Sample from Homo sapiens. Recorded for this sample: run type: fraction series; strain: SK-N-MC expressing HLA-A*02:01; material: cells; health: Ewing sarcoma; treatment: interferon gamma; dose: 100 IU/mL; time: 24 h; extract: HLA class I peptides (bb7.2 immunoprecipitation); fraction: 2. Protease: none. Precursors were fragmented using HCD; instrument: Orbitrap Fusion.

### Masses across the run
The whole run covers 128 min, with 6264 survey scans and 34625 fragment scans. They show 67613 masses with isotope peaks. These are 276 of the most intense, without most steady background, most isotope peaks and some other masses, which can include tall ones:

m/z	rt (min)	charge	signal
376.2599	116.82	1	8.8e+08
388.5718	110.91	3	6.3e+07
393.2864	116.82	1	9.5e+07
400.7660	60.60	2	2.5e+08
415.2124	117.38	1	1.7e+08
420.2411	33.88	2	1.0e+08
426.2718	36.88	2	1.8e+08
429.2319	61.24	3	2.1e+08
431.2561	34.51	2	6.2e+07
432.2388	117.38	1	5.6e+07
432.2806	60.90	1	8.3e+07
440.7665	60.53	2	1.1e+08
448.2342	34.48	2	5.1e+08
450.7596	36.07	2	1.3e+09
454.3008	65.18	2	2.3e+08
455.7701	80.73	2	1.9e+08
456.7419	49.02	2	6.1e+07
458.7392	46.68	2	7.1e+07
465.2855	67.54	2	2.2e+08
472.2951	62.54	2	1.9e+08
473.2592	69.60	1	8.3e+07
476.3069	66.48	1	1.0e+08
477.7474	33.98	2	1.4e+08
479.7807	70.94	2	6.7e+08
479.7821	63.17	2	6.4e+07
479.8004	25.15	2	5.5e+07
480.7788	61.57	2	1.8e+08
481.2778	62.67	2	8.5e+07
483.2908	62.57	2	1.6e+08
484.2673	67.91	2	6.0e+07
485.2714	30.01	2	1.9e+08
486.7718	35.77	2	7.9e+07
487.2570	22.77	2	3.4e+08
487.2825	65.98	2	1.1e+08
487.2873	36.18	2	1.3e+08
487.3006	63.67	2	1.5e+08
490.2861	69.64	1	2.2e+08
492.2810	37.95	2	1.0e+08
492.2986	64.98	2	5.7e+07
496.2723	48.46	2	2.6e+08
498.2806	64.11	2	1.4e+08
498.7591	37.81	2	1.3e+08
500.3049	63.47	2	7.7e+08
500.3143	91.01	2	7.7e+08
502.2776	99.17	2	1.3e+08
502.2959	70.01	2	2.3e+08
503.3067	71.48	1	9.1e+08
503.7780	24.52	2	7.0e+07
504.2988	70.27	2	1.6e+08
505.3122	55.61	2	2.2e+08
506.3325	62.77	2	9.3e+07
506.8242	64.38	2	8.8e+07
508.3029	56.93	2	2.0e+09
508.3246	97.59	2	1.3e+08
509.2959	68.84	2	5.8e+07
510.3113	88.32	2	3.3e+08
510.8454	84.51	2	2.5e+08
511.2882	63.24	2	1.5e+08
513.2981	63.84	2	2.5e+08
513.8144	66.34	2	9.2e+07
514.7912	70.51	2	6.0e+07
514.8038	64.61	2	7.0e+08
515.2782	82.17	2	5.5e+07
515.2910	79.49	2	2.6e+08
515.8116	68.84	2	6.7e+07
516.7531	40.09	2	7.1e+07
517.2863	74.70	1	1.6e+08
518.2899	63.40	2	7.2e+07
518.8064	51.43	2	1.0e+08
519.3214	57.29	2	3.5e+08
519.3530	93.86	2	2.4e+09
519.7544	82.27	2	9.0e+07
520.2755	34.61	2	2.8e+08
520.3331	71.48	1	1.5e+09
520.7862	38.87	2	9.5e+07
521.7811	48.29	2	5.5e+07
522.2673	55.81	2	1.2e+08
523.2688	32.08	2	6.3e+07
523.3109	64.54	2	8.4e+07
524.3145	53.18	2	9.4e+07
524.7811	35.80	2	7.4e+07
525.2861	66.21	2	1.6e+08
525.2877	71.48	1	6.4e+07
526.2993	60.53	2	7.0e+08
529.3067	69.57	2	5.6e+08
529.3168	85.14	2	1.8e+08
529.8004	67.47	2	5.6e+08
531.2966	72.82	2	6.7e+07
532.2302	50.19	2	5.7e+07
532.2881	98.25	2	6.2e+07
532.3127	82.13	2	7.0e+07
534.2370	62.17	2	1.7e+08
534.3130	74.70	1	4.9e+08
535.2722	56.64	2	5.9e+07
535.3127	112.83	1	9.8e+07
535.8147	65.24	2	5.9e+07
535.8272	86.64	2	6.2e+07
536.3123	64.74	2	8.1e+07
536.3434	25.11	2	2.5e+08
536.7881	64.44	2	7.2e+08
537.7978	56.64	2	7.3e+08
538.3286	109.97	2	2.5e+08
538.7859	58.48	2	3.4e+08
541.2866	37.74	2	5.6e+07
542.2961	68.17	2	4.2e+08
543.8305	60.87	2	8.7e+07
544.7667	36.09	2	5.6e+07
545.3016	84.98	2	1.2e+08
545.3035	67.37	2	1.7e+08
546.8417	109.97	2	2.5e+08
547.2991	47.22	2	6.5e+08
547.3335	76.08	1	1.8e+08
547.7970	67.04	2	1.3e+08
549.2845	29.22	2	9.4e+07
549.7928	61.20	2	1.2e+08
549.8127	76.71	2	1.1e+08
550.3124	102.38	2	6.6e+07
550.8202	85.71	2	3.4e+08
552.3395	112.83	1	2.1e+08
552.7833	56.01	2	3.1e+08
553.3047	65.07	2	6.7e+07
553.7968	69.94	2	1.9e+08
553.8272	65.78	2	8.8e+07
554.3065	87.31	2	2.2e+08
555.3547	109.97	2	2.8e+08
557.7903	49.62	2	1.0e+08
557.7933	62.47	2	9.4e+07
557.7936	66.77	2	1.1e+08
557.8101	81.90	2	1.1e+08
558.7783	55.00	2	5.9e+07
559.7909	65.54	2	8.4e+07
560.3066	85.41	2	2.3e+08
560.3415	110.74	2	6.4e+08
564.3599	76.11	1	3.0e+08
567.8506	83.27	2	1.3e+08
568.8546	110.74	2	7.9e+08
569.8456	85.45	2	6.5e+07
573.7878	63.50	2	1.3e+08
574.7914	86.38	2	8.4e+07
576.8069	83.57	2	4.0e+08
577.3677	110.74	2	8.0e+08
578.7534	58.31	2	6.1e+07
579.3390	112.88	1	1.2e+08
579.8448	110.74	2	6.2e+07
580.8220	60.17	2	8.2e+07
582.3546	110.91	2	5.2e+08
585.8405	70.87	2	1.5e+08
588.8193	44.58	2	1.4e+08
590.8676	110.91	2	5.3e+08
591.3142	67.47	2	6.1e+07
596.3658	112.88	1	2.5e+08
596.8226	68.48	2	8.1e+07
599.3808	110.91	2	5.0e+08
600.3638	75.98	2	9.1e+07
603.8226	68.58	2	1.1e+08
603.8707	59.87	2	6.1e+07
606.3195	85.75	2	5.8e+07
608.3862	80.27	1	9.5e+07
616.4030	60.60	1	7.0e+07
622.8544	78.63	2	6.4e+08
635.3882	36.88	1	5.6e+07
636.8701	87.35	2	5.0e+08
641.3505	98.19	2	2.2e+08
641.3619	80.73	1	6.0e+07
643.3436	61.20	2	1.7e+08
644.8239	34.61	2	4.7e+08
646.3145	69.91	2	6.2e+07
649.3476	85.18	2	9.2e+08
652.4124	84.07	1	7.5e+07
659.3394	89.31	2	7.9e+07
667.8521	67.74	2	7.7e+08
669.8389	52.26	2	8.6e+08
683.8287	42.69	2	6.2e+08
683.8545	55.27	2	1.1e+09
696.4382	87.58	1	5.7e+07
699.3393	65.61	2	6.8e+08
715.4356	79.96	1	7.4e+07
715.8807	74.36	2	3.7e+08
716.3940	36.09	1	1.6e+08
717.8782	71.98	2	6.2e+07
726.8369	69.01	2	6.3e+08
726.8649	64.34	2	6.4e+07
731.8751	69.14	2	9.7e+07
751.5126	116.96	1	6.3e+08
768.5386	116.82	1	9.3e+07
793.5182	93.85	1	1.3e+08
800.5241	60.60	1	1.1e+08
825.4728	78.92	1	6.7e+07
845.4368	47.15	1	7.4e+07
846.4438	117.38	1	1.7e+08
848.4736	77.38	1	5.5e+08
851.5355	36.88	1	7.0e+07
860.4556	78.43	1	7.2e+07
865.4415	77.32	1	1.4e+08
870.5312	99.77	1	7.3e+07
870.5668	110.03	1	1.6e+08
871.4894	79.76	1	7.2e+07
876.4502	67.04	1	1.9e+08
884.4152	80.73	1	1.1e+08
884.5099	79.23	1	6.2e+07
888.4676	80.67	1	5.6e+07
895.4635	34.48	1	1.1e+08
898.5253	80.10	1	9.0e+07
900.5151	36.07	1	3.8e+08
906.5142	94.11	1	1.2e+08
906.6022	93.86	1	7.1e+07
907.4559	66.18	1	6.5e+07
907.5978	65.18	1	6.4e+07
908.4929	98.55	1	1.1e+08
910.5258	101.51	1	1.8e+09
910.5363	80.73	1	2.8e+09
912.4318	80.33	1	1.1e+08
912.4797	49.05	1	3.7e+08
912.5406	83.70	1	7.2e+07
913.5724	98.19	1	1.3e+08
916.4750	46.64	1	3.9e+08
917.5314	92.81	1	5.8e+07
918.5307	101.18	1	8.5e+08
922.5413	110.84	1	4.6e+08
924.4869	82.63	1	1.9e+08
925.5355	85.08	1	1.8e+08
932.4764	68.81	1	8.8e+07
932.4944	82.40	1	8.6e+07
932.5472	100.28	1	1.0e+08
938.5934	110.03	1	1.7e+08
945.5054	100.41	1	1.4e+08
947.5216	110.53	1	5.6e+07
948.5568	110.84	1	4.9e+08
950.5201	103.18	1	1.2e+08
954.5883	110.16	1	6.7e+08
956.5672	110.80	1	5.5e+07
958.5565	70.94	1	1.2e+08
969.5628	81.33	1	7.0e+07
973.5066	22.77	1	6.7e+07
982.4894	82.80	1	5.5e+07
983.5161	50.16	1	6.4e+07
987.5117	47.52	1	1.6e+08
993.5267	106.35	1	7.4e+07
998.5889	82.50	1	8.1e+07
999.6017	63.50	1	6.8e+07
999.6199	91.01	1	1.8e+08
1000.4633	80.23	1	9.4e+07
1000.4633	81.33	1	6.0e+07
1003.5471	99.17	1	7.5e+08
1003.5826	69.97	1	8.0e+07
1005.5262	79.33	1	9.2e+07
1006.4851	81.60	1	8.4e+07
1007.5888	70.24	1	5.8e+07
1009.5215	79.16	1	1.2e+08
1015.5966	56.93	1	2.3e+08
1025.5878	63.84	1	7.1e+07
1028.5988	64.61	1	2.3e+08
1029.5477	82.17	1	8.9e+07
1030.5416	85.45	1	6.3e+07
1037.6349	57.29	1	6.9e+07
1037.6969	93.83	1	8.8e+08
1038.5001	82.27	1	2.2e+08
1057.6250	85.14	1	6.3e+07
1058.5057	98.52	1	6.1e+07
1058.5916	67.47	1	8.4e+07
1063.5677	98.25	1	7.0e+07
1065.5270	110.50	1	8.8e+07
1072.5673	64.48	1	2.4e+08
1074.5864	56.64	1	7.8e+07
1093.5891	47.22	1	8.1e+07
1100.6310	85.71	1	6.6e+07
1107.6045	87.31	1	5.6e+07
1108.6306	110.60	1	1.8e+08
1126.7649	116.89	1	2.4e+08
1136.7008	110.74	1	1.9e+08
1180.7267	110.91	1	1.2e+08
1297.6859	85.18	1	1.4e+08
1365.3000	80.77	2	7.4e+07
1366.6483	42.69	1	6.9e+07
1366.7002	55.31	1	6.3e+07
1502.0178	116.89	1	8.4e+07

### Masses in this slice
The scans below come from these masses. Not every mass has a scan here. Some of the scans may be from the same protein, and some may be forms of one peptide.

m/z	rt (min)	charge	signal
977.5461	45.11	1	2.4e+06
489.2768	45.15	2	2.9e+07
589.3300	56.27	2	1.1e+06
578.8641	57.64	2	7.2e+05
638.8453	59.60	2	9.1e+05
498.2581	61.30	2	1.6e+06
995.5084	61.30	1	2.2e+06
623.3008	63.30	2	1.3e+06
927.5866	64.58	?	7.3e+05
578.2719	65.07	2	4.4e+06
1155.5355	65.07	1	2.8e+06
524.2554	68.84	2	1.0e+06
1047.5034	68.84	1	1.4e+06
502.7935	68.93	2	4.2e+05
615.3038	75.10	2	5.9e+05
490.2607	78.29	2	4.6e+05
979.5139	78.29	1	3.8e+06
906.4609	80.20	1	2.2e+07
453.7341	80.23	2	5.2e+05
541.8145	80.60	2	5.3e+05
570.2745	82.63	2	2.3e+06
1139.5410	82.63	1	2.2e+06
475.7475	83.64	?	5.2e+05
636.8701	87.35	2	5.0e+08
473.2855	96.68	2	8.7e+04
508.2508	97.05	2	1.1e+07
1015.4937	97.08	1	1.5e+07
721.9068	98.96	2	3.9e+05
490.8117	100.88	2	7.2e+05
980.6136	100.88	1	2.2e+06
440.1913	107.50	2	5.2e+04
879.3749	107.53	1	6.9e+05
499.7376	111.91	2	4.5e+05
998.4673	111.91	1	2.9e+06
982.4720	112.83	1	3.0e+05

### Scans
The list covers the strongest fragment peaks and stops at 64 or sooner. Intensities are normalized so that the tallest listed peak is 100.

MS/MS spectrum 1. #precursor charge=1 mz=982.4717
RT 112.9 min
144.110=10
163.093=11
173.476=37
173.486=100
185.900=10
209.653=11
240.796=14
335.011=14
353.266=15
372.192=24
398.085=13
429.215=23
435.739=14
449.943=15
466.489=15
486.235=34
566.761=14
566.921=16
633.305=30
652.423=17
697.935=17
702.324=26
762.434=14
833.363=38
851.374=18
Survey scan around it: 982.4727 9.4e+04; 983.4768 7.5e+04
Leading candidate: (-17.03)-QLFGGFSML 99%
Marked peaks: b3 = 372.19, b4 = 429.22, b5 = 486.24, b6 = 633.31, b7-H2O = 702.32, b8-H2O = 833.36, b8 = 851.37

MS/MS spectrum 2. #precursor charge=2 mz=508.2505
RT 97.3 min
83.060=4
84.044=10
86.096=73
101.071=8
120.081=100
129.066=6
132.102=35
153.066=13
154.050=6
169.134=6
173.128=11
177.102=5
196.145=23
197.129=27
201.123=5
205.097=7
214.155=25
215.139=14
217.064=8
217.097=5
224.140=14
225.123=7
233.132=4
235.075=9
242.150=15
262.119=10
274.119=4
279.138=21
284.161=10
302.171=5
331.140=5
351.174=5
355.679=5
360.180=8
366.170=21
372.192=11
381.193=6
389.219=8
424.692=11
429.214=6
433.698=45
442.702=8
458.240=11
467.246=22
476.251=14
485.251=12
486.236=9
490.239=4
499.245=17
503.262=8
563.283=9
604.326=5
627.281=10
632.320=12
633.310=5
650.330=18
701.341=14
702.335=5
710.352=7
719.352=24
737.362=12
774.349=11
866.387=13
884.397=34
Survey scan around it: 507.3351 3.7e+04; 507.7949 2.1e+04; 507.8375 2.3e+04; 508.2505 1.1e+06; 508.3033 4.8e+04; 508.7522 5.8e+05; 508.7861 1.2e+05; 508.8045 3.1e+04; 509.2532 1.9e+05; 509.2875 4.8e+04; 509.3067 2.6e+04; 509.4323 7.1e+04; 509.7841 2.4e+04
Leading candidate: QLFGGFSM(+15.99)L 99%
Marked peaks: Imm-Q-NH3 = 84.04, Imm-L/I = 86.10, a1 = 101.07, Imm-F = 120.08, y1 = 132.10, int. FG-CO = 177.10, int. FG = 205.10, a2 = 214.16, y2-CH4SO = 215.14, int. SM(+15.99)-H2O = 217.06, b2-H2O = 224.14, b2-NH3 = 225.12, int. SM(+15.99) = 235.08, b2 = 242.15, int. FGG = 262.12, y2 = 279.14, y3-CH4SO = 302.17, y3 = 366.17, b3-NH3 = 372.19, b3 = 389.22, b4-NH3 = 429.21, p-CH4SO^2 = 476.25, b5-H2O = 485.25, b5-NH3 = 486.24, p-H2O^2 = 499.25, b5 = 503.26, y6-CH4SO = 563.28, y6 = 627.28, b6-H2O = 632.32, b6 = 650.33, y7-CH4SO = 710.35, b7-H2O = 719.35, b7 = 737.36, y7 = 774.35, b8-H2O = 866.39, b8 = 884.40

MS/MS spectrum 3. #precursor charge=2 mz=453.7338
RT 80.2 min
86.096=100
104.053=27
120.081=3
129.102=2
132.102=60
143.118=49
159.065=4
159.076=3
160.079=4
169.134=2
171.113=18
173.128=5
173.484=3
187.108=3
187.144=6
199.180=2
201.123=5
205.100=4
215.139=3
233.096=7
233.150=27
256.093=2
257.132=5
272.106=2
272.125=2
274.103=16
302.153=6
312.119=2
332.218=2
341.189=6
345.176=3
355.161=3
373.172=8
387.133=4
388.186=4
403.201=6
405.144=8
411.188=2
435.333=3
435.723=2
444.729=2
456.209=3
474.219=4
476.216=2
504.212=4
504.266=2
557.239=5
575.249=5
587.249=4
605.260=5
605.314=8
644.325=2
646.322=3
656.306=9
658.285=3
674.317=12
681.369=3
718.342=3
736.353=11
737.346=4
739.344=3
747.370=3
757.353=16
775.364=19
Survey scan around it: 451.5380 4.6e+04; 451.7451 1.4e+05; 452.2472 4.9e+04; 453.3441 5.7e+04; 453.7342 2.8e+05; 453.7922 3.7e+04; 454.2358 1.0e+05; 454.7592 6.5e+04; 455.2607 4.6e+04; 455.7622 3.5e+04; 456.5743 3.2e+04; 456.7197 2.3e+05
Leading candidate: GLMTGDVTI 99%
Marked peaks: Imm-L/I = 86.10, Imm-M = 104.05, y1 = 132.10, a2 = 143.12, int. TG = 159.08, b2 = 171.11, int. VT-CO = 173.13, int. VT = 201.12, int. MT-CO = 205.10, y2-H2O = 215.14, int. MT = 233.10, y2 = 233.15, int. TGD-H2O = 256.09, int. GDV = 272.13, int. TGD = 274.10, b3 = 302.15, y3 = 332.22, int. TGDV = 373.17, b4 = 403.20, int. MTGD = 405.14, p-H2O^2 = 444.73, y5 = 504.27, b6-H2O = 557.24, b6 = 575.25, y6 = 605.31, a7 = 646.32, b7-H2O = 656.31, b7 = 674.32, y7-H2O = 718.34, y7 = 736.35, a8 = 747.37, b8-H2O = 757.35, b8 = 775.36

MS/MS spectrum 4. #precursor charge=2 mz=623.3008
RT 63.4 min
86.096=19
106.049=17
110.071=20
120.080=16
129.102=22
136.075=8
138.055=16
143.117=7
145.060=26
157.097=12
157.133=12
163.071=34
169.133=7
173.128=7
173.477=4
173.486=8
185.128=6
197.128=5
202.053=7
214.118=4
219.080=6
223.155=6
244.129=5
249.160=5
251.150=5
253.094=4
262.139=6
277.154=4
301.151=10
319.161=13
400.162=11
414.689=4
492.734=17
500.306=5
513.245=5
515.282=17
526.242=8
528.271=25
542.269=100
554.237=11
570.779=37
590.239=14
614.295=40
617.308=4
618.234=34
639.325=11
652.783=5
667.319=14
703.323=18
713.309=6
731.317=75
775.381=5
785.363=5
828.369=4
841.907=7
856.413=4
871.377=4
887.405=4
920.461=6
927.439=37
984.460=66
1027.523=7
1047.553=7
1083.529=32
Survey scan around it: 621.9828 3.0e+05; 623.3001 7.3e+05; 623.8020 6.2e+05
Leading candidate: AM(+15.99)FDHIPVGVGS 99%
Marked peaks: Imm-L/I = 86.10, y1 = 106.05, Imm-H = 110.07, Imm-F = 120.08, int. VG-CO = 129.10, y2-H2O = 145.06, int. VG = 157.10, y2 = 163.07, int. PV-CO = 169.13, int. PV = 197.13, int. GVG = 214.12, b2 = 219.08, int. HI-CO = 223.16, y3-H2O = 244.13, int. HI = 251.15, int. DH = 253.09, y3 = 262.14, y4-H2O = 301.15, y4 = 319.16, int. FDH = 400.16, b7^2 = 414.69, b9^2 = 492.73, int. FDHI = 513.25, y6 = 515.28, b10^2 = 542.27, b5-CH4SO = 554.24, b11^2 = 570.78, a5 = 590.24, p-H2O^2 = 614.30, b5 = 618.23, b6-CH4SO = 667.32, a6 = 703.32, b6-H2O = 713.31, b6 = 731.32, b7 = 828.37, b9-CH4SO = 920.46, b8 = 927.44, b9 = 984.46, y10 = 1027.52, b10 = 1083.53

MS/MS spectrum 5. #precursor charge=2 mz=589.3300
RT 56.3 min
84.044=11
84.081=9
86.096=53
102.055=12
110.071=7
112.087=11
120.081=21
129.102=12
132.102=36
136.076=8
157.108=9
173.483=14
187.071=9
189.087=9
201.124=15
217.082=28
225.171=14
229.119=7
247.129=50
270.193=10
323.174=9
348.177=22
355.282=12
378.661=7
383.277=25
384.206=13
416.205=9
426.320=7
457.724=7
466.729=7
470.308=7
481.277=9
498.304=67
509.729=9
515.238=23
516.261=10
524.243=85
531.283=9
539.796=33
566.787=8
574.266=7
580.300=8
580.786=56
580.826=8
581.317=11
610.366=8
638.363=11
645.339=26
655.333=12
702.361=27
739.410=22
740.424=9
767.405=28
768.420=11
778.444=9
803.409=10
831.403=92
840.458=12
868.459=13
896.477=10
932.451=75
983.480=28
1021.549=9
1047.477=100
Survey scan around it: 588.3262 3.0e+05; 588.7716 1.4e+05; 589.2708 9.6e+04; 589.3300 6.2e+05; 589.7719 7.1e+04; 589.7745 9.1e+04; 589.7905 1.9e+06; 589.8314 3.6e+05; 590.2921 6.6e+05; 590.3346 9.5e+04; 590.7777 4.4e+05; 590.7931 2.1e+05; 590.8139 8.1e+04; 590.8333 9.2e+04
Leading candidate: RMVERIQFV 90%
Marked peaks: Imm-E-H2O = 84.04, Imm-L/I = 86.10, Imm-E = 102.06, Imm-R-NH3 = 112.09, Imm-F = 120.08, b4 = 516.26, p-NH3^2 = 580.83, b5-NH3 = 655.33, b6-NH3 = 768.42, b7-NH3 = 896.48, y8 = 1021.55
Likely interfering peptide: RLLDM(+15.99)GETDL, 2+, precursor 589.79. Ions: y1 = 132.10, y2 = 247.13, b2 = 270.19, y3 = 348.18, b3 = 383.28, b4 = 498.30, b5 = 645.34, b6 = 702.36, b7 = 831.40, b8 = 932.45, b9 = 1047.48

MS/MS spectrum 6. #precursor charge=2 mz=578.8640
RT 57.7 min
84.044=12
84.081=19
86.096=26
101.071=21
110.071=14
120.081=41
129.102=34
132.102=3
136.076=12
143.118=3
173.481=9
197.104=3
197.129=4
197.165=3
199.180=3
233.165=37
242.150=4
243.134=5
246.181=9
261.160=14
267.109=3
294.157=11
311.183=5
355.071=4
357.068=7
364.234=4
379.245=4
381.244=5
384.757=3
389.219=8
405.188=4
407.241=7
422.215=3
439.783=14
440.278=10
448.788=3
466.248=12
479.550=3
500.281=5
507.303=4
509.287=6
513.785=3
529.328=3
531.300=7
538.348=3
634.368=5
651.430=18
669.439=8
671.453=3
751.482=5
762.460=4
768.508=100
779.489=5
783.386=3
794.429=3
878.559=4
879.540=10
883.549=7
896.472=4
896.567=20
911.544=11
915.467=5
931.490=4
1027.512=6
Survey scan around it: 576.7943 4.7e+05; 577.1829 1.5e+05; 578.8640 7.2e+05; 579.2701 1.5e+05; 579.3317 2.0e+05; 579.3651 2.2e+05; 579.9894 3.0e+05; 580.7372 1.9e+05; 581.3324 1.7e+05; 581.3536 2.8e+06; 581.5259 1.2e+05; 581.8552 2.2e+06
Leading candidate: FLQPGRLVKV 90%
Marked peaks: Imm-Q-NH3 = 84.04, Imm-K-NH3 = 84.08, Imm-L/I = 86.10, Imm-Q = 101.07, Imm-F = 120.08, a2 = 233.17, int. LQ = 242.15, y2 = 246.18, b2 = 261.16, int. PGR = 311.18, y7^2 = 384.76, b3 = 389.22, y8-NH3^2 = 440.28, y8^2 = 448.79, int. PGRLVK = 651.43, y6 = 671.45, y7-NH3 = 751.48, y7 = 768.51, y8-NH3 = 879.54, a8 = 883.55, y8 = 896.57, b8 = 911.54

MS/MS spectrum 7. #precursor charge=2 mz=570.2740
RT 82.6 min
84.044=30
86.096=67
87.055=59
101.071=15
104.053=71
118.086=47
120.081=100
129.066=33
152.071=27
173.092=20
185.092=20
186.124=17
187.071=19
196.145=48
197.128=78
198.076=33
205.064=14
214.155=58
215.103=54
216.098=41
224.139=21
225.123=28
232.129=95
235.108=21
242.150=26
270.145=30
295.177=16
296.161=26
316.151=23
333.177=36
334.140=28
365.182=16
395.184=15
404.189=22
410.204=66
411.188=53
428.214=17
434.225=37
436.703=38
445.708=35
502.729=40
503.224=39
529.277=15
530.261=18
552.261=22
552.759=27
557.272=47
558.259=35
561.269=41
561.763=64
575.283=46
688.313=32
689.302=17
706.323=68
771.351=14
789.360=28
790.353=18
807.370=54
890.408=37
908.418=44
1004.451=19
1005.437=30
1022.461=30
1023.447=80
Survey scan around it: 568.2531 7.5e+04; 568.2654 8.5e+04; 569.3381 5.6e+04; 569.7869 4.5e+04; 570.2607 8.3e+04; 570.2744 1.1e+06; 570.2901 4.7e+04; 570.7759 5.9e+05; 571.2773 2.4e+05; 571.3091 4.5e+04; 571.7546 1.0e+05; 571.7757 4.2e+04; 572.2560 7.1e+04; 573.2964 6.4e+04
Leading candidate: QIADFMTTNV 99%
Marked peaks: Imm-Q-NH3 = 84.04, Imm-L/I = 86.10, Imm-N = 87.06, a1 = 101.07, Imm-M = 104.05, y1 = 118.09, Imm-F = 120.08, int. AD = 187.07, a2 = 214.16, y2-NH3 = 215.10, int. TN = 216.10, b2-H2O = 224.14, b2-NH3 = 225.12, y2 = 232.13, b2 = 242.15, b3-H2O = 295.18, b3-NH3 = 296.16, y3-NH3 = 316.15, y3 = 333.18, int. ADF = 334.14, b4-H2O = 410.20, b4-NH3 = 411.19, b4 = 428.21, y4 = 434.23, b5-H2O = 557.27, b5-NH3 = 558.26, p-H2O^2 = 561.27, p-NH3^2 = 561.76, b5 = 575.28, b6-H2O = 688.31, b6-NH3 = 689.30, b6 = 706.32, b7-H2O = 789.36, b7 = 807.37, b8-H2O = 890.41, b8 = 908.42, b9-H2O = 1004.45, b9-NH3 = 1005.44, b9 = 1022.46

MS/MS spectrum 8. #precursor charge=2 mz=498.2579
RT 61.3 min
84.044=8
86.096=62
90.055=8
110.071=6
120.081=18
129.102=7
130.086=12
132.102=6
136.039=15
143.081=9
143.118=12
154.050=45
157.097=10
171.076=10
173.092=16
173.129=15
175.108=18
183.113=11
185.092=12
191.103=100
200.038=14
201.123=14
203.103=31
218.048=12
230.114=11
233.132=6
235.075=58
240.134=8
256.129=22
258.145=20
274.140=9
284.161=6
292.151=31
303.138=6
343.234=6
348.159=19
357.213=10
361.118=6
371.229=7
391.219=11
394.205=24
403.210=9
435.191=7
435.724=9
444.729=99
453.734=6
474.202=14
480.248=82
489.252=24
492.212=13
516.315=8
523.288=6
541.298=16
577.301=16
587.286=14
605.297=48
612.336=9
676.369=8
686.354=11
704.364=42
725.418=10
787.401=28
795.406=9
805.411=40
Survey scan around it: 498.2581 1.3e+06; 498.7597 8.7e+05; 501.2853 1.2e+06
Leading candidate: SM(+15.99)ISGLVTTA 99%
Marked peaks: Imm-L/I = 86.10, y1 = 90.06, b2-CH4SO = 171.08, y2-H2O = 173.09, int. IS-CO = 173.13, int. TT-CO = 175.11, int. IS-H2O = 183.11, int. TT-H2O = 185.09, y2 = 191.10, int. IS = 201.12, int. TT = 203.10, b2 = 235.08, int. ISG-H2O = 240.13, int. ISG = 258.15, y3-H2O = 274.14, b3-CH4SO = 284.16, y3 = 292.15, b3 = 348.16, int. SGLV = 357.21, int. ISGL = 371.23, y4 = 391.22, b4 = 435.19, b5-H2O = 474.20, p-H2O^2 = 489.25, b5 = 492.21, b6-CH4SO = 541.30, a6 = 577.30, b6-H2O = 587.29, b6 = 605.30, a7 = 676.37, b7-H2O = 686.35, b7 = 704.36, b8-H2O = 787.40, b8 = 805.41

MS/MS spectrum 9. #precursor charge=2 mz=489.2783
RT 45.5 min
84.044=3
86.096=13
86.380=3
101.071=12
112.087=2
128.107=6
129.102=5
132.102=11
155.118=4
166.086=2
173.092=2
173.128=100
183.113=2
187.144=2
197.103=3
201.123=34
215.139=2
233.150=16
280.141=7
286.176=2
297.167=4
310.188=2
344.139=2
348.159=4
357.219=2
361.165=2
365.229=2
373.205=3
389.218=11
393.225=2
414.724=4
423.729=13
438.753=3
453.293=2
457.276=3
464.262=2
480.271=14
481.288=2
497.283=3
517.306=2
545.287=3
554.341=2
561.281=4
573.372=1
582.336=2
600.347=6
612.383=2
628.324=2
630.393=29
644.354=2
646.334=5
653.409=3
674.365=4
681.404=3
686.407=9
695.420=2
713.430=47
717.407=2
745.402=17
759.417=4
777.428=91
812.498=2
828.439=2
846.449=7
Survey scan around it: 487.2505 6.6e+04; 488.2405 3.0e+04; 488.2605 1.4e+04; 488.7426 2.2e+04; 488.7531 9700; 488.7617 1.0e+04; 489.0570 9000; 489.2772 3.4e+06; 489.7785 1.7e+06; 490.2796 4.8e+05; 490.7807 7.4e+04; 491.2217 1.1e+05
Leading candidate: TVM(+15.99)GRIATL 99%
Marked peaks: Imm-L/I = 86.10, Imm-R-NH3 = 112.09, y1 = 132.10, int. AT = 173.09, a2 = 173.13, b2-H2O = 183.11, b2 = 201.12, y2-H2O = 215.14, y2 = 233.15, y3-H2O = 286.18, b3 = 348.16, y7-CH4SO^2 = 357.22, int. M(+15.99)GR = 361.17, b7^2 = 373.21, y7^2 = 389.22, b8-H2O^2 = 414.72, b8^2 = 423.73, y8^2 = 438.75, p-CH4SO^2 = 457.28, p-H2O^2 = 480.27, b5-CH4SO = 497.28, b5 = 561.28, y5 = 573.37, y6-H2O = 612.38, y6 = 630.39, b6 = 674.37, b7-CH4SO = 681.40, y7-CH4SO = 713.43, a7 = 717.41, b7 = 745.40, y7-H2O = 759.42, y7 = 777.43, y8-CH4SO = 812.50, b8-H2O = 828.44, b8 = 846.45

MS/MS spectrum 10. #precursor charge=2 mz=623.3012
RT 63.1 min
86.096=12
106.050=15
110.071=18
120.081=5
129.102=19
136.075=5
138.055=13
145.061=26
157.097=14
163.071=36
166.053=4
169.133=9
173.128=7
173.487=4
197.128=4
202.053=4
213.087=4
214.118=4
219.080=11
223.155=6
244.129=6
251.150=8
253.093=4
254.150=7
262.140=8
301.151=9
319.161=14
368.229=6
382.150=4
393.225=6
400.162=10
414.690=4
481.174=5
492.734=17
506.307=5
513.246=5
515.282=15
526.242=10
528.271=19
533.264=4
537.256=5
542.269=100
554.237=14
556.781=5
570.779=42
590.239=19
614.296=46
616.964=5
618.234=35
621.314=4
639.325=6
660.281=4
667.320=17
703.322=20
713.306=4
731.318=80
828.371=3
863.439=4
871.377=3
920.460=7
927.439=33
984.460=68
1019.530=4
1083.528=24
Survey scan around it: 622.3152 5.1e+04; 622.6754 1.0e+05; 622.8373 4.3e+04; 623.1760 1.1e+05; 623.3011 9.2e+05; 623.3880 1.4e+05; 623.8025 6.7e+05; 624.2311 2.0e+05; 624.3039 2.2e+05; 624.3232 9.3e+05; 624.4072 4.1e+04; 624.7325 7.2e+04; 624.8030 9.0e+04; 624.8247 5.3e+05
The same precursor as scan 4 and at about the same time. The peaks in common include that scan's b10, b10^2, b11^2, y1, y2, y3, y4 and y6.
Leading candidate: AM(+15.99)FDHIPVGVGS 99%
Marked peaks: Imm-L/I = 86.10, y1 = 106.05, Imm-H = 110.07, Imm-F = 120.08, int. VG-CO = 129.10, y2-H2O = 145.06, int. VG = 157.10, y2 = 163.07, int. PV-CO = 169.13, int. PV = 197.13, int. GVG = 214.12, b2 = 219.08, int. HI-CO = 223.16, y3-H2O = 244.13, int. HI = 251.15, int. DH = 253.09, int. PVG = 254.15, y3 = 262.14, y4-H2O = 301.15, y4 = 319.16, int. FDH = 400.16, b7^2 = 414.69, b4 = 481.17, b9^2 = 492.73, int. FDHI = 513.25, y6 = 515.28, b10-H2O^2 = 533.26, b10^2 = 542.27, b5-CH4SO = 554.24, b11^2 = 570.78, a5 = 590.24, p-H2O^2 = 614.30, b5 = 618.23, b6-CH4SO = 667.32, a6 = 703.32, b6-H2O = 713.31, b6 = 731.32, b7 = 828.37, b8-CH4SO = 863.44, b9-CH4SO = 920.46, b8 = 927.44, b9 = 984.46, b10-CH4SO = 1019.53, b10 = 1083.53

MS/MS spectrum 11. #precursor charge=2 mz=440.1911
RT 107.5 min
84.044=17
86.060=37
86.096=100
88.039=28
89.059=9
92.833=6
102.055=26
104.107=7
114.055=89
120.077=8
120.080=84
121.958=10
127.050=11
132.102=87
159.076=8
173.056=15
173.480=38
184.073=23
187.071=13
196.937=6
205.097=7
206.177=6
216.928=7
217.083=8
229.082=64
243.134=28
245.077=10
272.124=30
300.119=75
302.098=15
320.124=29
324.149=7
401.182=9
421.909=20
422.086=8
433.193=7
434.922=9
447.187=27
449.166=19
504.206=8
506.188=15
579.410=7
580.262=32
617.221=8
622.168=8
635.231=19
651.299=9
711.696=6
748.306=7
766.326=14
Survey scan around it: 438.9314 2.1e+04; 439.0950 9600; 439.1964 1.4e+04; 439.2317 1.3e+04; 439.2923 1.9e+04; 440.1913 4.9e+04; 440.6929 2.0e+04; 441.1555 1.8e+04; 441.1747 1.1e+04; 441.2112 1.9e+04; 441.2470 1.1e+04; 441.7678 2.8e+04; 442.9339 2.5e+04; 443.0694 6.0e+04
Leading candidate: (+42.01)-ADAFGDEL 99%
Marked peaks: Imm-E-H2O = 84.04, a1 = 86.06, Imm-L/I = 86.10, Imm-D = 88.04, Imm-E = 102.06, b1 = 114.06, Imm-F = 120.08, y1 = 132.10, int. DA-CO = 159.08, int. GD = 173.06, int. DA = 187.07, int. FG = 205.10, int. DE-CO = 217.08, b2 = 229.08, y2-H2O = 243.13, int. DE = 245.08, a3 = 272.12, b3 = 300.12, int. GDE = 302.10, int. FGD = 320.12, y4 = 433.19, b4 = 447.19, int. FGDE = 449.17, b5 = 504.21, y5 = 580.26, y6 = 651.30, y7 = 766.33

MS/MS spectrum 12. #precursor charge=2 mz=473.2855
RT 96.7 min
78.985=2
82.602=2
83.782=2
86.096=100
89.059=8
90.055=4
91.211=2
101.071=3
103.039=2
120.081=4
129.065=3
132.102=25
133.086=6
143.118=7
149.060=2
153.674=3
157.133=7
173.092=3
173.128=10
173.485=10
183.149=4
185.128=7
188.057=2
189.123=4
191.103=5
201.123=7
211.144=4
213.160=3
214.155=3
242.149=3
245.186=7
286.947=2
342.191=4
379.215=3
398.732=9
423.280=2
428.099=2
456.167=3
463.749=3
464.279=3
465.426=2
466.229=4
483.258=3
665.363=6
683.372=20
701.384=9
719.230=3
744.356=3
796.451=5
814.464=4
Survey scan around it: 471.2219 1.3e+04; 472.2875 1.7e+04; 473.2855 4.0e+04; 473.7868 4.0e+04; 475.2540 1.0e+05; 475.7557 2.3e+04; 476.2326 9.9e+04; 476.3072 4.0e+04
Leading candidate: no confident match

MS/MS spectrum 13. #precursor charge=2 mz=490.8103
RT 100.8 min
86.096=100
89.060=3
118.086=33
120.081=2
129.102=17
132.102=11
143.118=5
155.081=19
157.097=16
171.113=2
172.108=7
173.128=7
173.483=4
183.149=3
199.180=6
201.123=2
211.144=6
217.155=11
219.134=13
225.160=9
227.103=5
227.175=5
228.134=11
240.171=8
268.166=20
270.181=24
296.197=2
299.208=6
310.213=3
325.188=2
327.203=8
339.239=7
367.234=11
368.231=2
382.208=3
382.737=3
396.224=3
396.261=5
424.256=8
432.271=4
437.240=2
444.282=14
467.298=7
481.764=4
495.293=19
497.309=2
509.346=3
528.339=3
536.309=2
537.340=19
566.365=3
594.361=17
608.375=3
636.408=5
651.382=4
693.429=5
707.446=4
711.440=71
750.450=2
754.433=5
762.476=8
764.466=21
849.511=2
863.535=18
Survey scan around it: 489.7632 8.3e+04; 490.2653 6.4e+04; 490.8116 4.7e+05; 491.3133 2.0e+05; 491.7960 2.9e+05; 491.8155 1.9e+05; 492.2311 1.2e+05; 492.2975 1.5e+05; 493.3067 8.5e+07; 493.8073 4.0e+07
Leading candidate: GVIPGIVGAVV 99%
Marked peaks: Imm-L/I = 86.10, y1 = 118.09, a2 = 129.10, int. GI-CO = 143.12, int. PG = 155.08, b2 = 157.10, int. GI = 171.11, int. IP-CO = 183.15, int. IP = 211.14, y2 = 217.16, int. VGA = 228.13, int. IPG = 268.17, b3 = 270.18, int. VIP = 310.21, y4-H2O = 327.20, a4 = 339.24, b4 = 367.23, a5 = 396.26, b5 = 424.26, y5 = 444.28, int. PGIVGA = 495.29, a6 = 509.35, b6 = 537.34, b7 = 636.41, b8 = 693.43, y8 = 711.44, b9 = 764.47, b10 = 863.54
Likely interfering peptide: LLPEPLVSI, 2+, precursor 490.81. Ions: y1 = 132.10, y2 = 219.13, b2 = 227.18, y5 = 528.34, y7 = 754.43, b7 = 762.48, b8 = 849.51

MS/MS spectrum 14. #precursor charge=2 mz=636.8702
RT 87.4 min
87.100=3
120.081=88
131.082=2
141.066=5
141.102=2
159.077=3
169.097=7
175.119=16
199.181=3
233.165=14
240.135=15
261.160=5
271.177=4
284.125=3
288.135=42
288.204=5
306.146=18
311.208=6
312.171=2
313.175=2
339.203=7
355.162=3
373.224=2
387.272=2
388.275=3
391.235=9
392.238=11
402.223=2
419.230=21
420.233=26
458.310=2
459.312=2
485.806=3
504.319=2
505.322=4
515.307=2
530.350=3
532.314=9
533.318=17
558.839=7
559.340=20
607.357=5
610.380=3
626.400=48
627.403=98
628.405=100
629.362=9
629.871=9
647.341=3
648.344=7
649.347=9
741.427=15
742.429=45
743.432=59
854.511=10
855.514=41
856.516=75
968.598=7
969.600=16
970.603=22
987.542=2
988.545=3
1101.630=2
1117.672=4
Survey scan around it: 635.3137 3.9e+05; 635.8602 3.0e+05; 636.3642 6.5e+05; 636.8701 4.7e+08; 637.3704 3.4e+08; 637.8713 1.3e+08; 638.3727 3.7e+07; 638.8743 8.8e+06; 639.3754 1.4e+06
Leading candidate: unknown

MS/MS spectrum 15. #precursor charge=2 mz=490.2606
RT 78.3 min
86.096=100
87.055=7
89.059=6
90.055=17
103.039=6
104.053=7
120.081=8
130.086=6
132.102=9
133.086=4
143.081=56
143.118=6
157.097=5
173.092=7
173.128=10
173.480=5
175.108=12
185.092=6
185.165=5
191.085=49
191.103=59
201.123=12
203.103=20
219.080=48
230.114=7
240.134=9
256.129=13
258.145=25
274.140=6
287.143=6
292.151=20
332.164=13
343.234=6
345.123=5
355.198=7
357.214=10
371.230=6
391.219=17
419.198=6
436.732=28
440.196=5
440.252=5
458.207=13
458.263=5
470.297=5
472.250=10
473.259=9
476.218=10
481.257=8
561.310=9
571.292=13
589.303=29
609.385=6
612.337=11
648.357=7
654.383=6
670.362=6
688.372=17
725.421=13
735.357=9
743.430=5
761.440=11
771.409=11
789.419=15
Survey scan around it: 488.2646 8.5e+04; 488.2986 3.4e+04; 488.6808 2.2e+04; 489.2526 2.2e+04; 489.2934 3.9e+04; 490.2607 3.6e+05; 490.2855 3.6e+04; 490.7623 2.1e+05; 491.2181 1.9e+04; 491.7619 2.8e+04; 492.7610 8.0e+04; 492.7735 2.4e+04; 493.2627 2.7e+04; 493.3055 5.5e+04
Against scan 8, the neutral mass is about 15.99 Da lighter. The peaks in common include that scan's y1, y2, y3 and y4. Shifted by that mass: scan 8's b2 to 219.08, b3 to 332.16, b4 to 419.20, b5 to 476.22, b6 to 589.30.
Leading candidate: SMISGLVTTA 99%
Marked peaks: Imm-L/I = 86.10, y1 = 90.06, Imm-M = 104.05, y2-H2O = 173.09, int. IS-CO = 173.13, int. TT-CO = 175.11, int. TT-H2O = 185.09, a2 = 191.09, y2 = 191.10, int. IS = 201.12, int. TT = 203.10, b2 = 219.08, int. ISG-H2O = 240.13, int. ISG = 258.15, y3-H2O = 274.14, y3 = 292.15, b3 = 332.16, int. SGLV = 357.21, int. ISGL = 371.23, y4 = 391.22, b4 = 419.20, b5-H2O = 458.21, b5 = 476.22, p-H2O^2 = 481.26, a6 = 561.31, b6-H2O = 571.29, b6 = 589.30, y7 = 648.36, b7-H2O = 670.36, b7 = 688.37, y8-H2O = 743.43, y8 = 761.44, b8-H2O = 771.41, b8 = 789.42

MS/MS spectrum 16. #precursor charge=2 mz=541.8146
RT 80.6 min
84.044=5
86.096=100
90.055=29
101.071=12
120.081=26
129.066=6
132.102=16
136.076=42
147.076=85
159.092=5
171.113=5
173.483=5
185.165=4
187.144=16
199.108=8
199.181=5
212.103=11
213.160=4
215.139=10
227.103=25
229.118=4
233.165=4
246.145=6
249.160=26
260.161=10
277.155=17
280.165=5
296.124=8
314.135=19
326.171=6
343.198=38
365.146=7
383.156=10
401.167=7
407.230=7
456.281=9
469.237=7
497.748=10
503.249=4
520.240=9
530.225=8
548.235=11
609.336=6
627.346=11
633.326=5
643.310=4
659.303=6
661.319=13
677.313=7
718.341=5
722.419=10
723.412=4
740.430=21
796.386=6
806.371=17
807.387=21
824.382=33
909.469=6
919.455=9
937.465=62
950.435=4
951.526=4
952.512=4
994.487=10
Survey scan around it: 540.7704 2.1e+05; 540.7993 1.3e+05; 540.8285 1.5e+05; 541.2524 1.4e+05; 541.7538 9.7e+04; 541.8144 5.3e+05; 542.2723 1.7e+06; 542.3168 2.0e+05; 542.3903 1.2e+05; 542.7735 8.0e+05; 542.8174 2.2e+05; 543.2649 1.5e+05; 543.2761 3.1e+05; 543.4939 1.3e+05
Leading candidate: TIAQGGVLPNI 99%
Marked peaks: Imm-Q-NH3 = 84.04, Imm-L/I = 86.10, Imm-Q = 101.07, y1 = 132.10, a2 = 187.14, b2 = 215.14, y2-NH3 = 229.12, y2 = 246.15, y3-NH3 = 326.17, y3 = 343.20, y4 = 456.28, b7-H2O = 609.34, b7 = 627.35, b8-H2O = 722.42, b8 = 740.43, b10 = 951.53
Likely interfering peptide: YLPESSFIGA, 2+, precursor 542.27. Ions: y1 = 90.06, y2 = 147.08, y3 = 260.16, b2 = 277.16, y4 = 407.23, b4 = 503.25, b6 = 677.31, y8 = 807.39, b7 = 824.38, b8 = 937.47, b9 = 994.49

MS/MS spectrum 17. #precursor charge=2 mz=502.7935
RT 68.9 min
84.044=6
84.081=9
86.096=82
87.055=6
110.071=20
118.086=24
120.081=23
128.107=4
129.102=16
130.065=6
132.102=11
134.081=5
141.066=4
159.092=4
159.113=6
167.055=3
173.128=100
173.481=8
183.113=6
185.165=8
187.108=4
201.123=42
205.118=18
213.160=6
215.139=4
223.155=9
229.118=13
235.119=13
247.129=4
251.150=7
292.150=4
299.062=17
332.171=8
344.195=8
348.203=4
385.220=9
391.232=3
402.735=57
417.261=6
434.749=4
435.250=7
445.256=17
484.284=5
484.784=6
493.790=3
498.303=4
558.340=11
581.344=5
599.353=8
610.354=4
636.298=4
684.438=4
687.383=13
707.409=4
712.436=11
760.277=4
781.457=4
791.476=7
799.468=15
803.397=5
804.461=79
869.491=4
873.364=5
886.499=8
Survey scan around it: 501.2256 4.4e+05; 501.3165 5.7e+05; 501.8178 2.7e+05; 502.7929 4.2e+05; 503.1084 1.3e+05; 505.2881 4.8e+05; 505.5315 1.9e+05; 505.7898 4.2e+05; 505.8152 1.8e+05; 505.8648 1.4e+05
Leading candidate: SLPPHILEV 99%
Marked peaks: Imm-E-H2O = 84.04, Imm-L/I = 86.10, Imm-H = 110.07, y1 = 118.09, a2 = 173.13, b2-H2O = 183.11, b2 = 201.12, int. HI-CO = 223.16, y2-H2O = 229.12, int. PH = 235.12, y2 = 247.13, int. HI = 251.15, int. PPH = 332.17, int. PHI = 348.20, y7^2 = 402.74, b8-H2O^2 = 435.25, int. LPPH = 445.26, p-H2O^2 = 493.79, int. PPHIL = 558.34, y5 = 610.35, int. PPHILE = 687.38, y6 = 707.41, y7 = 804.46, b8-H2O = 869.49
Likely interfering peptide: RIDITLSSV, 2+, precursor 502.29. Ions: y2 = 205.12, y3 = 292.15, b3 = 385.22, b4 = 498.30, b5 = 599.35, b6 = 712.44, b7 = 799.47, b8 = 886.50

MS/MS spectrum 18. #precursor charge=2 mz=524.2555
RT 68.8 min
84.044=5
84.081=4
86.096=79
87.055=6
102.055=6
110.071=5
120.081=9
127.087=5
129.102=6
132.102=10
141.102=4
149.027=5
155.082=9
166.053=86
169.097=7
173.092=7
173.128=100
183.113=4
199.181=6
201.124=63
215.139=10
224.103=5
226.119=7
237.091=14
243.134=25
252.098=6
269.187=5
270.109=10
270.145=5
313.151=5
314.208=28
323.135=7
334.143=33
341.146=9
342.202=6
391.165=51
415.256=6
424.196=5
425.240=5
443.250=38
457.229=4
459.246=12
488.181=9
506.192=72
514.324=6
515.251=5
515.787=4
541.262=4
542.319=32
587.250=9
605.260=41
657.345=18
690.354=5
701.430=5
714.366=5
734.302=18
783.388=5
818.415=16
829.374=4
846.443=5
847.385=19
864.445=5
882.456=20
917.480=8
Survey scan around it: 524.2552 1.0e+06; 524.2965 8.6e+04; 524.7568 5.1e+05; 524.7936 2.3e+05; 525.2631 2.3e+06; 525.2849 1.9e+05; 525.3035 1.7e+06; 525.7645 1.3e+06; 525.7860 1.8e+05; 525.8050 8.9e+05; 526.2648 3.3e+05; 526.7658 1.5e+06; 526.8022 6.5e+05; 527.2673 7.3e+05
Leading candidate: SLLEVDGPAM(+15.99) 99%
Marked peaks: Imm-E-H2O = 84.04, Imm-L/I = 86.10, Imm-E = 102.06, int. GP-CO = 127.09, int. PA-CO = 141.10, int. GP = 155.08, y1 = 166.05, int. PA = 169.10, y2-CH4SO = 173.09, a2 = 173.13, b2-H2O = 183.11, b2 = 201.12, int. LE-CO = 215.14, int. GPA = 226.12, y2 = 237.09, int. LE = 243.13, int. DGP = 270.11, y3-CH4SO = 270.15, b3 = 314.21, y3 = 334.14, int. DGPA = 341.15, int. LEV = 342.20, y4 = 391.17, a4 = 415.26, b4-H2O = 425.24, b4 = 443.25, int. LEVD = 457.23, y5-H2O = 488.18, y5 = 506.19, a5 = 514.32, p-H2O^2 = 515.25, y6-CH4SO = 541.26, b5 = 542.32, y6-H2O = 587.25, y6 = 605.26, b6 = 657.35, b7 = 714.37, y7 = 734.30, y8-CH4SO = 783.39, y8-H2O = 829.37, y8 = 847.39, b9-H2O = 864.45, b9 = 882.46

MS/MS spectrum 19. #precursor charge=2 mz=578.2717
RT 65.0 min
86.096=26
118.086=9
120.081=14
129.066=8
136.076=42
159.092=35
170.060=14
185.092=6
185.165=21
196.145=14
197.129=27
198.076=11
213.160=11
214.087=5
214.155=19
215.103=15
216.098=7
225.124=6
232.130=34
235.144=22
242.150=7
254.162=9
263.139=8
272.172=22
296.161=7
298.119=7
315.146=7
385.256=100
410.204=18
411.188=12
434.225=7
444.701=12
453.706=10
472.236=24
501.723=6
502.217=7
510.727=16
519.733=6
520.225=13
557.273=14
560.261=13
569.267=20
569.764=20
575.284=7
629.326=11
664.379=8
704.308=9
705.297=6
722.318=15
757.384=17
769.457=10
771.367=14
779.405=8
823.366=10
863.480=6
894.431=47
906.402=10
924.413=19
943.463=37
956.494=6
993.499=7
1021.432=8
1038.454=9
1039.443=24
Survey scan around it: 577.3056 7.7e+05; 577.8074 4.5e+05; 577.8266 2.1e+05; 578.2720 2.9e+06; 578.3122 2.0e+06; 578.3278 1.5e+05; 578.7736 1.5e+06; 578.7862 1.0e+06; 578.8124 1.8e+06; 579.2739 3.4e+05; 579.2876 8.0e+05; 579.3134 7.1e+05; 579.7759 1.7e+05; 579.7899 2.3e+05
Relative to scan 7, this peptide measures about 16.00 Da heavier. The peaks in common include that scan's b2, b5, y1, y2 and y4. Moved by the same mass: that scan's b6 to 722.32, b7 to 823.37, b8 to 924.41, b9 to 1038.45.
Leading candidate: QIADFM(+15.99)TTNV 99%
Marked peaks: Imm-L/I = 86.10, y1 = 118.09, Imm-F = 120.08, a2 = 214.16, y2-NH3 = 215.10, b2-NH3 = 225.12, y2 = 232.13, b2 = 242.15, b3-NH3 = 296.16, b4-H2O = 410.20, b4-NH3 = 411.19, y4 = 434.23, b5-H2O = 557.27, p-H2O^2 = 569.27, p-NH3^2 = 569.76, b5 = 575.28, b6-H2O = 704.31, b6-NH3 = 705.30, b6 = 722.32, b7 = 823.37, b8-H2O = 906.40, b8 = 924.41, b9-NH3 = 1021.43, b9 = 1038.45
Likely interfering peptide: IVWQEDPRL, 2+, precursor 578.31. Ions: b2 = 213.16, y3 = 385.26, y5 = 629.33, y6 = 757.38, b6 = 771.37, y7 = 943.46

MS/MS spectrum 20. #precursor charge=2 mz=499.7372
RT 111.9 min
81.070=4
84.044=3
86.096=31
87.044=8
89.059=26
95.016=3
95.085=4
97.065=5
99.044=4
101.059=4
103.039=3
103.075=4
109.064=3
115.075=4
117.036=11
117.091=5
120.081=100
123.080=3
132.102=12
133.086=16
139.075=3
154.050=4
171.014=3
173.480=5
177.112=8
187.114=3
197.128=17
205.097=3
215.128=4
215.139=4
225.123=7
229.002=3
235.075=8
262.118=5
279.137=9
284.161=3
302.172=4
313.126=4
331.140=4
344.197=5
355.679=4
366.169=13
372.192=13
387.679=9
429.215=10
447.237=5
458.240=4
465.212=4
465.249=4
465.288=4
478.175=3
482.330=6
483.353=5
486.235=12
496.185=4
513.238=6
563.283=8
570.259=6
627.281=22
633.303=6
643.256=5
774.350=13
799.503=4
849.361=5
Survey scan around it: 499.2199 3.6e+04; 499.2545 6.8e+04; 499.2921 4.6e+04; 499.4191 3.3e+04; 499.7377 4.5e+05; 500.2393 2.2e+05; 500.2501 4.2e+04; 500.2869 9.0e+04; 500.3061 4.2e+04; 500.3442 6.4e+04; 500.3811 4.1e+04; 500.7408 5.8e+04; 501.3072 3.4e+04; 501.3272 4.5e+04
Against scan 1, the neutral mass is about 16.00 Da heavier. Recurring here: scan 1's b3, b4, b5 and b6.
Leading candidate: (-17.03)-QLFGGFSM(+15.99)L 99%
Marked peaks: a1 = 84.04, Imm-L/I = 86.10, Imm-F = 120.08, y1 = 132.10, a2 = 197.13, int. FG = 205.10, y2-CH4SO = 215.14, b2 = 225.12, int. SM(+15.99) = 235.08, int. FGG = 262.12, y2 = 279.14, y3-CH4SO = 302.17, a3 = 344.20, y3 = 366.17, b3 = 372.19, b4 = 429.22, a5 = 458.24, b5 = 486.24, y4 = 513.24, y6-CH4SO = 563.28, y5 = 570.26, y6 = 627.28, b6 = 633.30, y7 = 774.35, b8-H2O = 849.36

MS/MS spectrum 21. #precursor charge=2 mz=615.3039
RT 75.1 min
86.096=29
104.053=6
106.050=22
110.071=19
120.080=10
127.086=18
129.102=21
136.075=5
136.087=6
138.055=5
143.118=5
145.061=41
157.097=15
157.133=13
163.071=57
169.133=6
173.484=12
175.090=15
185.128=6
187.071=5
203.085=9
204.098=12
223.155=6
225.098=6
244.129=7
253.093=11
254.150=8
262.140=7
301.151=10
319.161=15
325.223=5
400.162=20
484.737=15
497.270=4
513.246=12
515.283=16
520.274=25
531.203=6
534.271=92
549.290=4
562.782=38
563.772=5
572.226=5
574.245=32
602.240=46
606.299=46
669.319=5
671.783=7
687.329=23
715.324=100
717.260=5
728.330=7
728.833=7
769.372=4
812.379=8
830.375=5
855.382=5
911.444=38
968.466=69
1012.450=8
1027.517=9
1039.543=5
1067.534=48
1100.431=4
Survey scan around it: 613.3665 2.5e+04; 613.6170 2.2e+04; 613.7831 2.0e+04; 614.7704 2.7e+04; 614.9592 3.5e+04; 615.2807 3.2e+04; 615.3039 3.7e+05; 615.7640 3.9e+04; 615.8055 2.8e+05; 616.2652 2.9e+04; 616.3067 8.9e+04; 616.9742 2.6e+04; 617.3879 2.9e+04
Against scan 4, this peptide measures about 15.99 Da lighter. Recurring here: scan 4's y1, y2, y3, y4, y6 and y10. Moved by the same mass: that scan's b2 to 203.09, b5 to 602.24, b6 to 715.32, b7 to 812.38, b8 to 911.44.
Leading candidate: AMFDHIPVGVGS 99%
Marked peaks: Imm-L/I = 86.10, Imm-M = 104.05, y1 = 106.05, Imm-H = 110.07, Imm-F = 120.08, int. VG-CO = 129.10, y2-H2O = 145.06, int. VG = 157.10, y2 = 163.07, a2 = 175.09, b2 = 203.09, int. DH-CO = 225.10, y3-H2O = 244.13, int. DH = 253.09, int. PVG = 254.15, y3 = 262.14, y4-H2O = 301.15, y4 = 319.16, int. FDH = 400.16, b9^2 = 484.74, y6-H2O = 497.27, int. FDHI = 513.25, y6 = 515.28, int. MFDH = 531.20, b10^2 = 534.27, b11^2 = 562.78, a5 = 574.25, b5 = 602.24, p-H2O^2 = 606.30, a6 = 687.33, b6 = 715.32, b7 = 812.38, b8 = 911.44, b9 = 968.47, y10 = 1027.52, a10 = 1039.54, b10 = 1067.53

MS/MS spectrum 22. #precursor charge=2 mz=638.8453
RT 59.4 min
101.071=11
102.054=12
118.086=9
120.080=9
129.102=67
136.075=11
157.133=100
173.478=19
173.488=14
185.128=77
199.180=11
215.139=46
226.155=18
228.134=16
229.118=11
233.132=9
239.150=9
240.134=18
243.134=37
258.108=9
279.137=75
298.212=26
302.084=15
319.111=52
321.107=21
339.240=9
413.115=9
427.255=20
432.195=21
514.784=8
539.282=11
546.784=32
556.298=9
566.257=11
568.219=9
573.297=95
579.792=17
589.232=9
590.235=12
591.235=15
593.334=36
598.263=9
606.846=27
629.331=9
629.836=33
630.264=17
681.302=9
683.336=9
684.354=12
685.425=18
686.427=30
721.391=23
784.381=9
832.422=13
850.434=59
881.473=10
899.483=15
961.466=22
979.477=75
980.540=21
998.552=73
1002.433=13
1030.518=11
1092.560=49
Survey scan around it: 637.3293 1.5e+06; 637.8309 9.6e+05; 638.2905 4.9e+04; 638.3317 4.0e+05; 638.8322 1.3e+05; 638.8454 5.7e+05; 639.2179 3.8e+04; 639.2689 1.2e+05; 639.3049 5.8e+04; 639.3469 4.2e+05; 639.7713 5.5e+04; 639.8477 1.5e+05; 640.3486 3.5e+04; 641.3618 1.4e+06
Leading candidate: ALLEEQKSVM(+15.99)L 99%
Marked peaks: Imm-Q = 101.07, Imm-E = 102.05, a2 = 157.13, b2 = 185.13, y2-CH4SO = 215.14, int. LE = 243.13, int. EQ = 258.11, y2 = 279.14, b3 = 298.21, b4 = 427.26, y9-CH4SO^2 = 514.78, y9^2 = 546.78, b5 = 556.30, b10^2 = 573.30, y5 = 593.33, p-CH4SO^2 = 606.85, p-H2O^2 = 629.84, b6 = 684.35, y6 = 721.39, y7-H2O = 832.42, y7 = 850.43, b8-H2O = 881.47, b8 = 899.48, y8-H2O = 961.47, y8 = 979.48, b9-H2O = 980.54, b9 = 998.55, y9 = 1092.56

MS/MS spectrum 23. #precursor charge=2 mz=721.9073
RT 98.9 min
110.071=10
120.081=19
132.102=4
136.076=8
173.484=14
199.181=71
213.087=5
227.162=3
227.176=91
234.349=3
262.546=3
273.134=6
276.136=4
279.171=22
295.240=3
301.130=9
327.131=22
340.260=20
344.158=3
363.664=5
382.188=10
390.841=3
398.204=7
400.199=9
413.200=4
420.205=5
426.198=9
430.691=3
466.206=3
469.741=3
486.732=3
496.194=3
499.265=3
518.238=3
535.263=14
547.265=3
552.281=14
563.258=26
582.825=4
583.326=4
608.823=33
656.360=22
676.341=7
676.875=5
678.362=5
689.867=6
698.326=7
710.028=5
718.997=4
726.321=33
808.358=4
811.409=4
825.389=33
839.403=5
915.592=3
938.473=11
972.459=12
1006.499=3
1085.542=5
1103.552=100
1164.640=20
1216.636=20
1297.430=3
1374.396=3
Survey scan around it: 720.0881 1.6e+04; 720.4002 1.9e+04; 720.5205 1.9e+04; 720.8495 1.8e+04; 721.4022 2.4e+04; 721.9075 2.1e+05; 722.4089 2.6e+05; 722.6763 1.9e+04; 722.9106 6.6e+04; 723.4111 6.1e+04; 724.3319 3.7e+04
Leading candidate: ILLPDNVHYVFL 95%
Marked peaks: Imm-H = 110.07, Imm-F = 120.08, y1 = 132.10, Imm-Y = 136.08, a2 = 199.18, int. PD = 213.09, b2 = 227.18, int. HY-CO = 273.13, y2 = 279.17, int. HY = 301.13, int. PDN = 327.13, b3 = 340.26, int. VHY = 400.20, int. PDNV = 426.20, int. DNVH = 466.21, int. VHYV = 499.27, int. HYVF = 547.27, y9^2 = 552.28, int. PDNVH = 563.26, b10^2 = 582.83, b10^2 iso1 = 583.33, y10^2 = 608.82, b11^2 = 656.36, y5 = 678.36, int. PDNVHY = 726.32, y8 = 1006.50, y9-H2O = 1085.54, y9 = 1103.55, b10 = 1164.64, y10 = 1216.64

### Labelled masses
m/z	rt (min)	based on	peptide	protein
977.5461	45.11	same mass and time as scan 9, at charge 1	TVM(+15.99)GRIATL	ATP1A1 (or a close relative)
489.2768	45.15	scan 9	TVM(+15.99)GRIATL	ATP1A1 (or a close relative)
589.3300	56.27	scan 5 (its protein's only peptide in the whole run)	RMVERIQFV	AKAP8L (rests on one peptide)
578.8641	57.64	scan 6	FLQPGRLVKV	MTREX
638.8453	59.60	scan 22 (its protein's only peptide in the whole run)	ALLEEQKSVM(+15.99)L	FBF1 (rests on one peptide)
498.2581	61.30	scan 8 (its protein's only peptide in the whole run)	SM(+15.99)ISGLVTTA	SLC25A11 (rests on one peptide)
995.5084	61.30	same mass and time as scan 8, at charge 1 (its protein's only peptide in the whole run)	SM(+15.99)ISGLVTTA	SLC25A11 (rests on one peptide)
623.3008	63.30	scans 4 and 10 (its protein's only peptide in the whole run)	AM(+15.99)FDHIPVGVGS	RTCB (rests on one peptide)
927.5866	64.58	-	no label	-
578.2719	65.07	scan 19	QIADFM(+15.99)TTNV	ADD1
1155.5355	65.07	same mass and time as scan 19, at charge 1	QIADFM(+15.99)TTNV	ADD1
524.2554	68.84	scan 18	SLLEVDGPAM(+15.99)	CFLAR
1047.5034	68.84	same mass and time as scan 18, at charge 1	SLLEVDGPAM(+15.99)	CFLAR
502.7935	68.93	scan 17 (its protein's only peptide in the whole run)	SLPPHILEV	DDX23 (rests on one peptide)
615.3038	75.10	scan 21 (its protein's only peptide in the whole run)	AMFDHIPVGVGS	RTCB (rests on one peptide)
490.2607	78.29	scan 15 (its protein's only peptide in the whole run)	SMISGLVTTA	SLC25A11 (rests on one peptide)
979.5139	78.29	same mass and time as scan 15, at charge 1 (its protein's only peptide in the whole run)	SMISGLVTTA	SLC25A11 (rests on one peptide)
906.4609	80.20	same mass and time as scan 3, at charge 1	GLMTGDVTI	MTREX
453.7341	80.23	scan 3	GLMTGDVTI	MTREX
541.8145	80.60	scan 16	TIAQGGVLPNI	H2AC4 (or a close relative)
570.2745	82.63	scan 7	QIADFMTTNV	ADD1
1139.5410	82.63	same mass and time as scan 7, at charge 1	QIADFMTTNV	ADD1
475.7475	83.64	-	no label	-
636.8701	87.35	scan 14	no label	-
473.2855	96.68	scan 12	no label	-
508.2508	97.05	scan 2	QLFGGFSM(+15.99)L	ATP1A1
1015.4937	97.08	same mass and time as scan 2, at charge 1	QLFGGFSM(+15.99)L	ATP1A1
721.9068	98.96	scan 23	ILLPDNVHYVFL	MTREX
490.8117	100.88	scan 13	GVIPGIVGAVV	CD99
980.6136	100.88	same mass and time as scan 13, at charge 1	GVIPGIVGAVV	CD99
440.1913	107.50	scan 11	(+42.01)-ADAFGDEL	MTREX
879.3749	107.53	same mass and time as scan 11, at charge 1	(+42.01)-ADAFGDEL	MTREX
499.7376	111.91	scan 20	(-17.03)-QLFGGFSM(+15.99)L	ATP1A1
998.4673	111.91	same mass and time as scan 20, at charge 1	(-17.03)-QLFGGFSM(+15.99)L	ATP1A1
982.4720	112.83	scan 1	(-17.03)-QLFGGFSML	ATP1A1

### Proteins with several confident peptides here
- Scans 1, 2, 9 and 20: 2 peptides of Sodium/potassium-transporting ATPase subunit alpha-1 (ATP1A1, P05023). These scans cover residues 95-103 and 265-273 of its 1023 residues. 1 of the peptides could also come from a close relative.
- Scans 3, 6, 11 and 23: 4 peptides of Exosome RNA helicase MTR4 (MTREX, P42285). These scans cover residues 2-9, 210-218, 271-282 and 653-662 of its 1042 residues.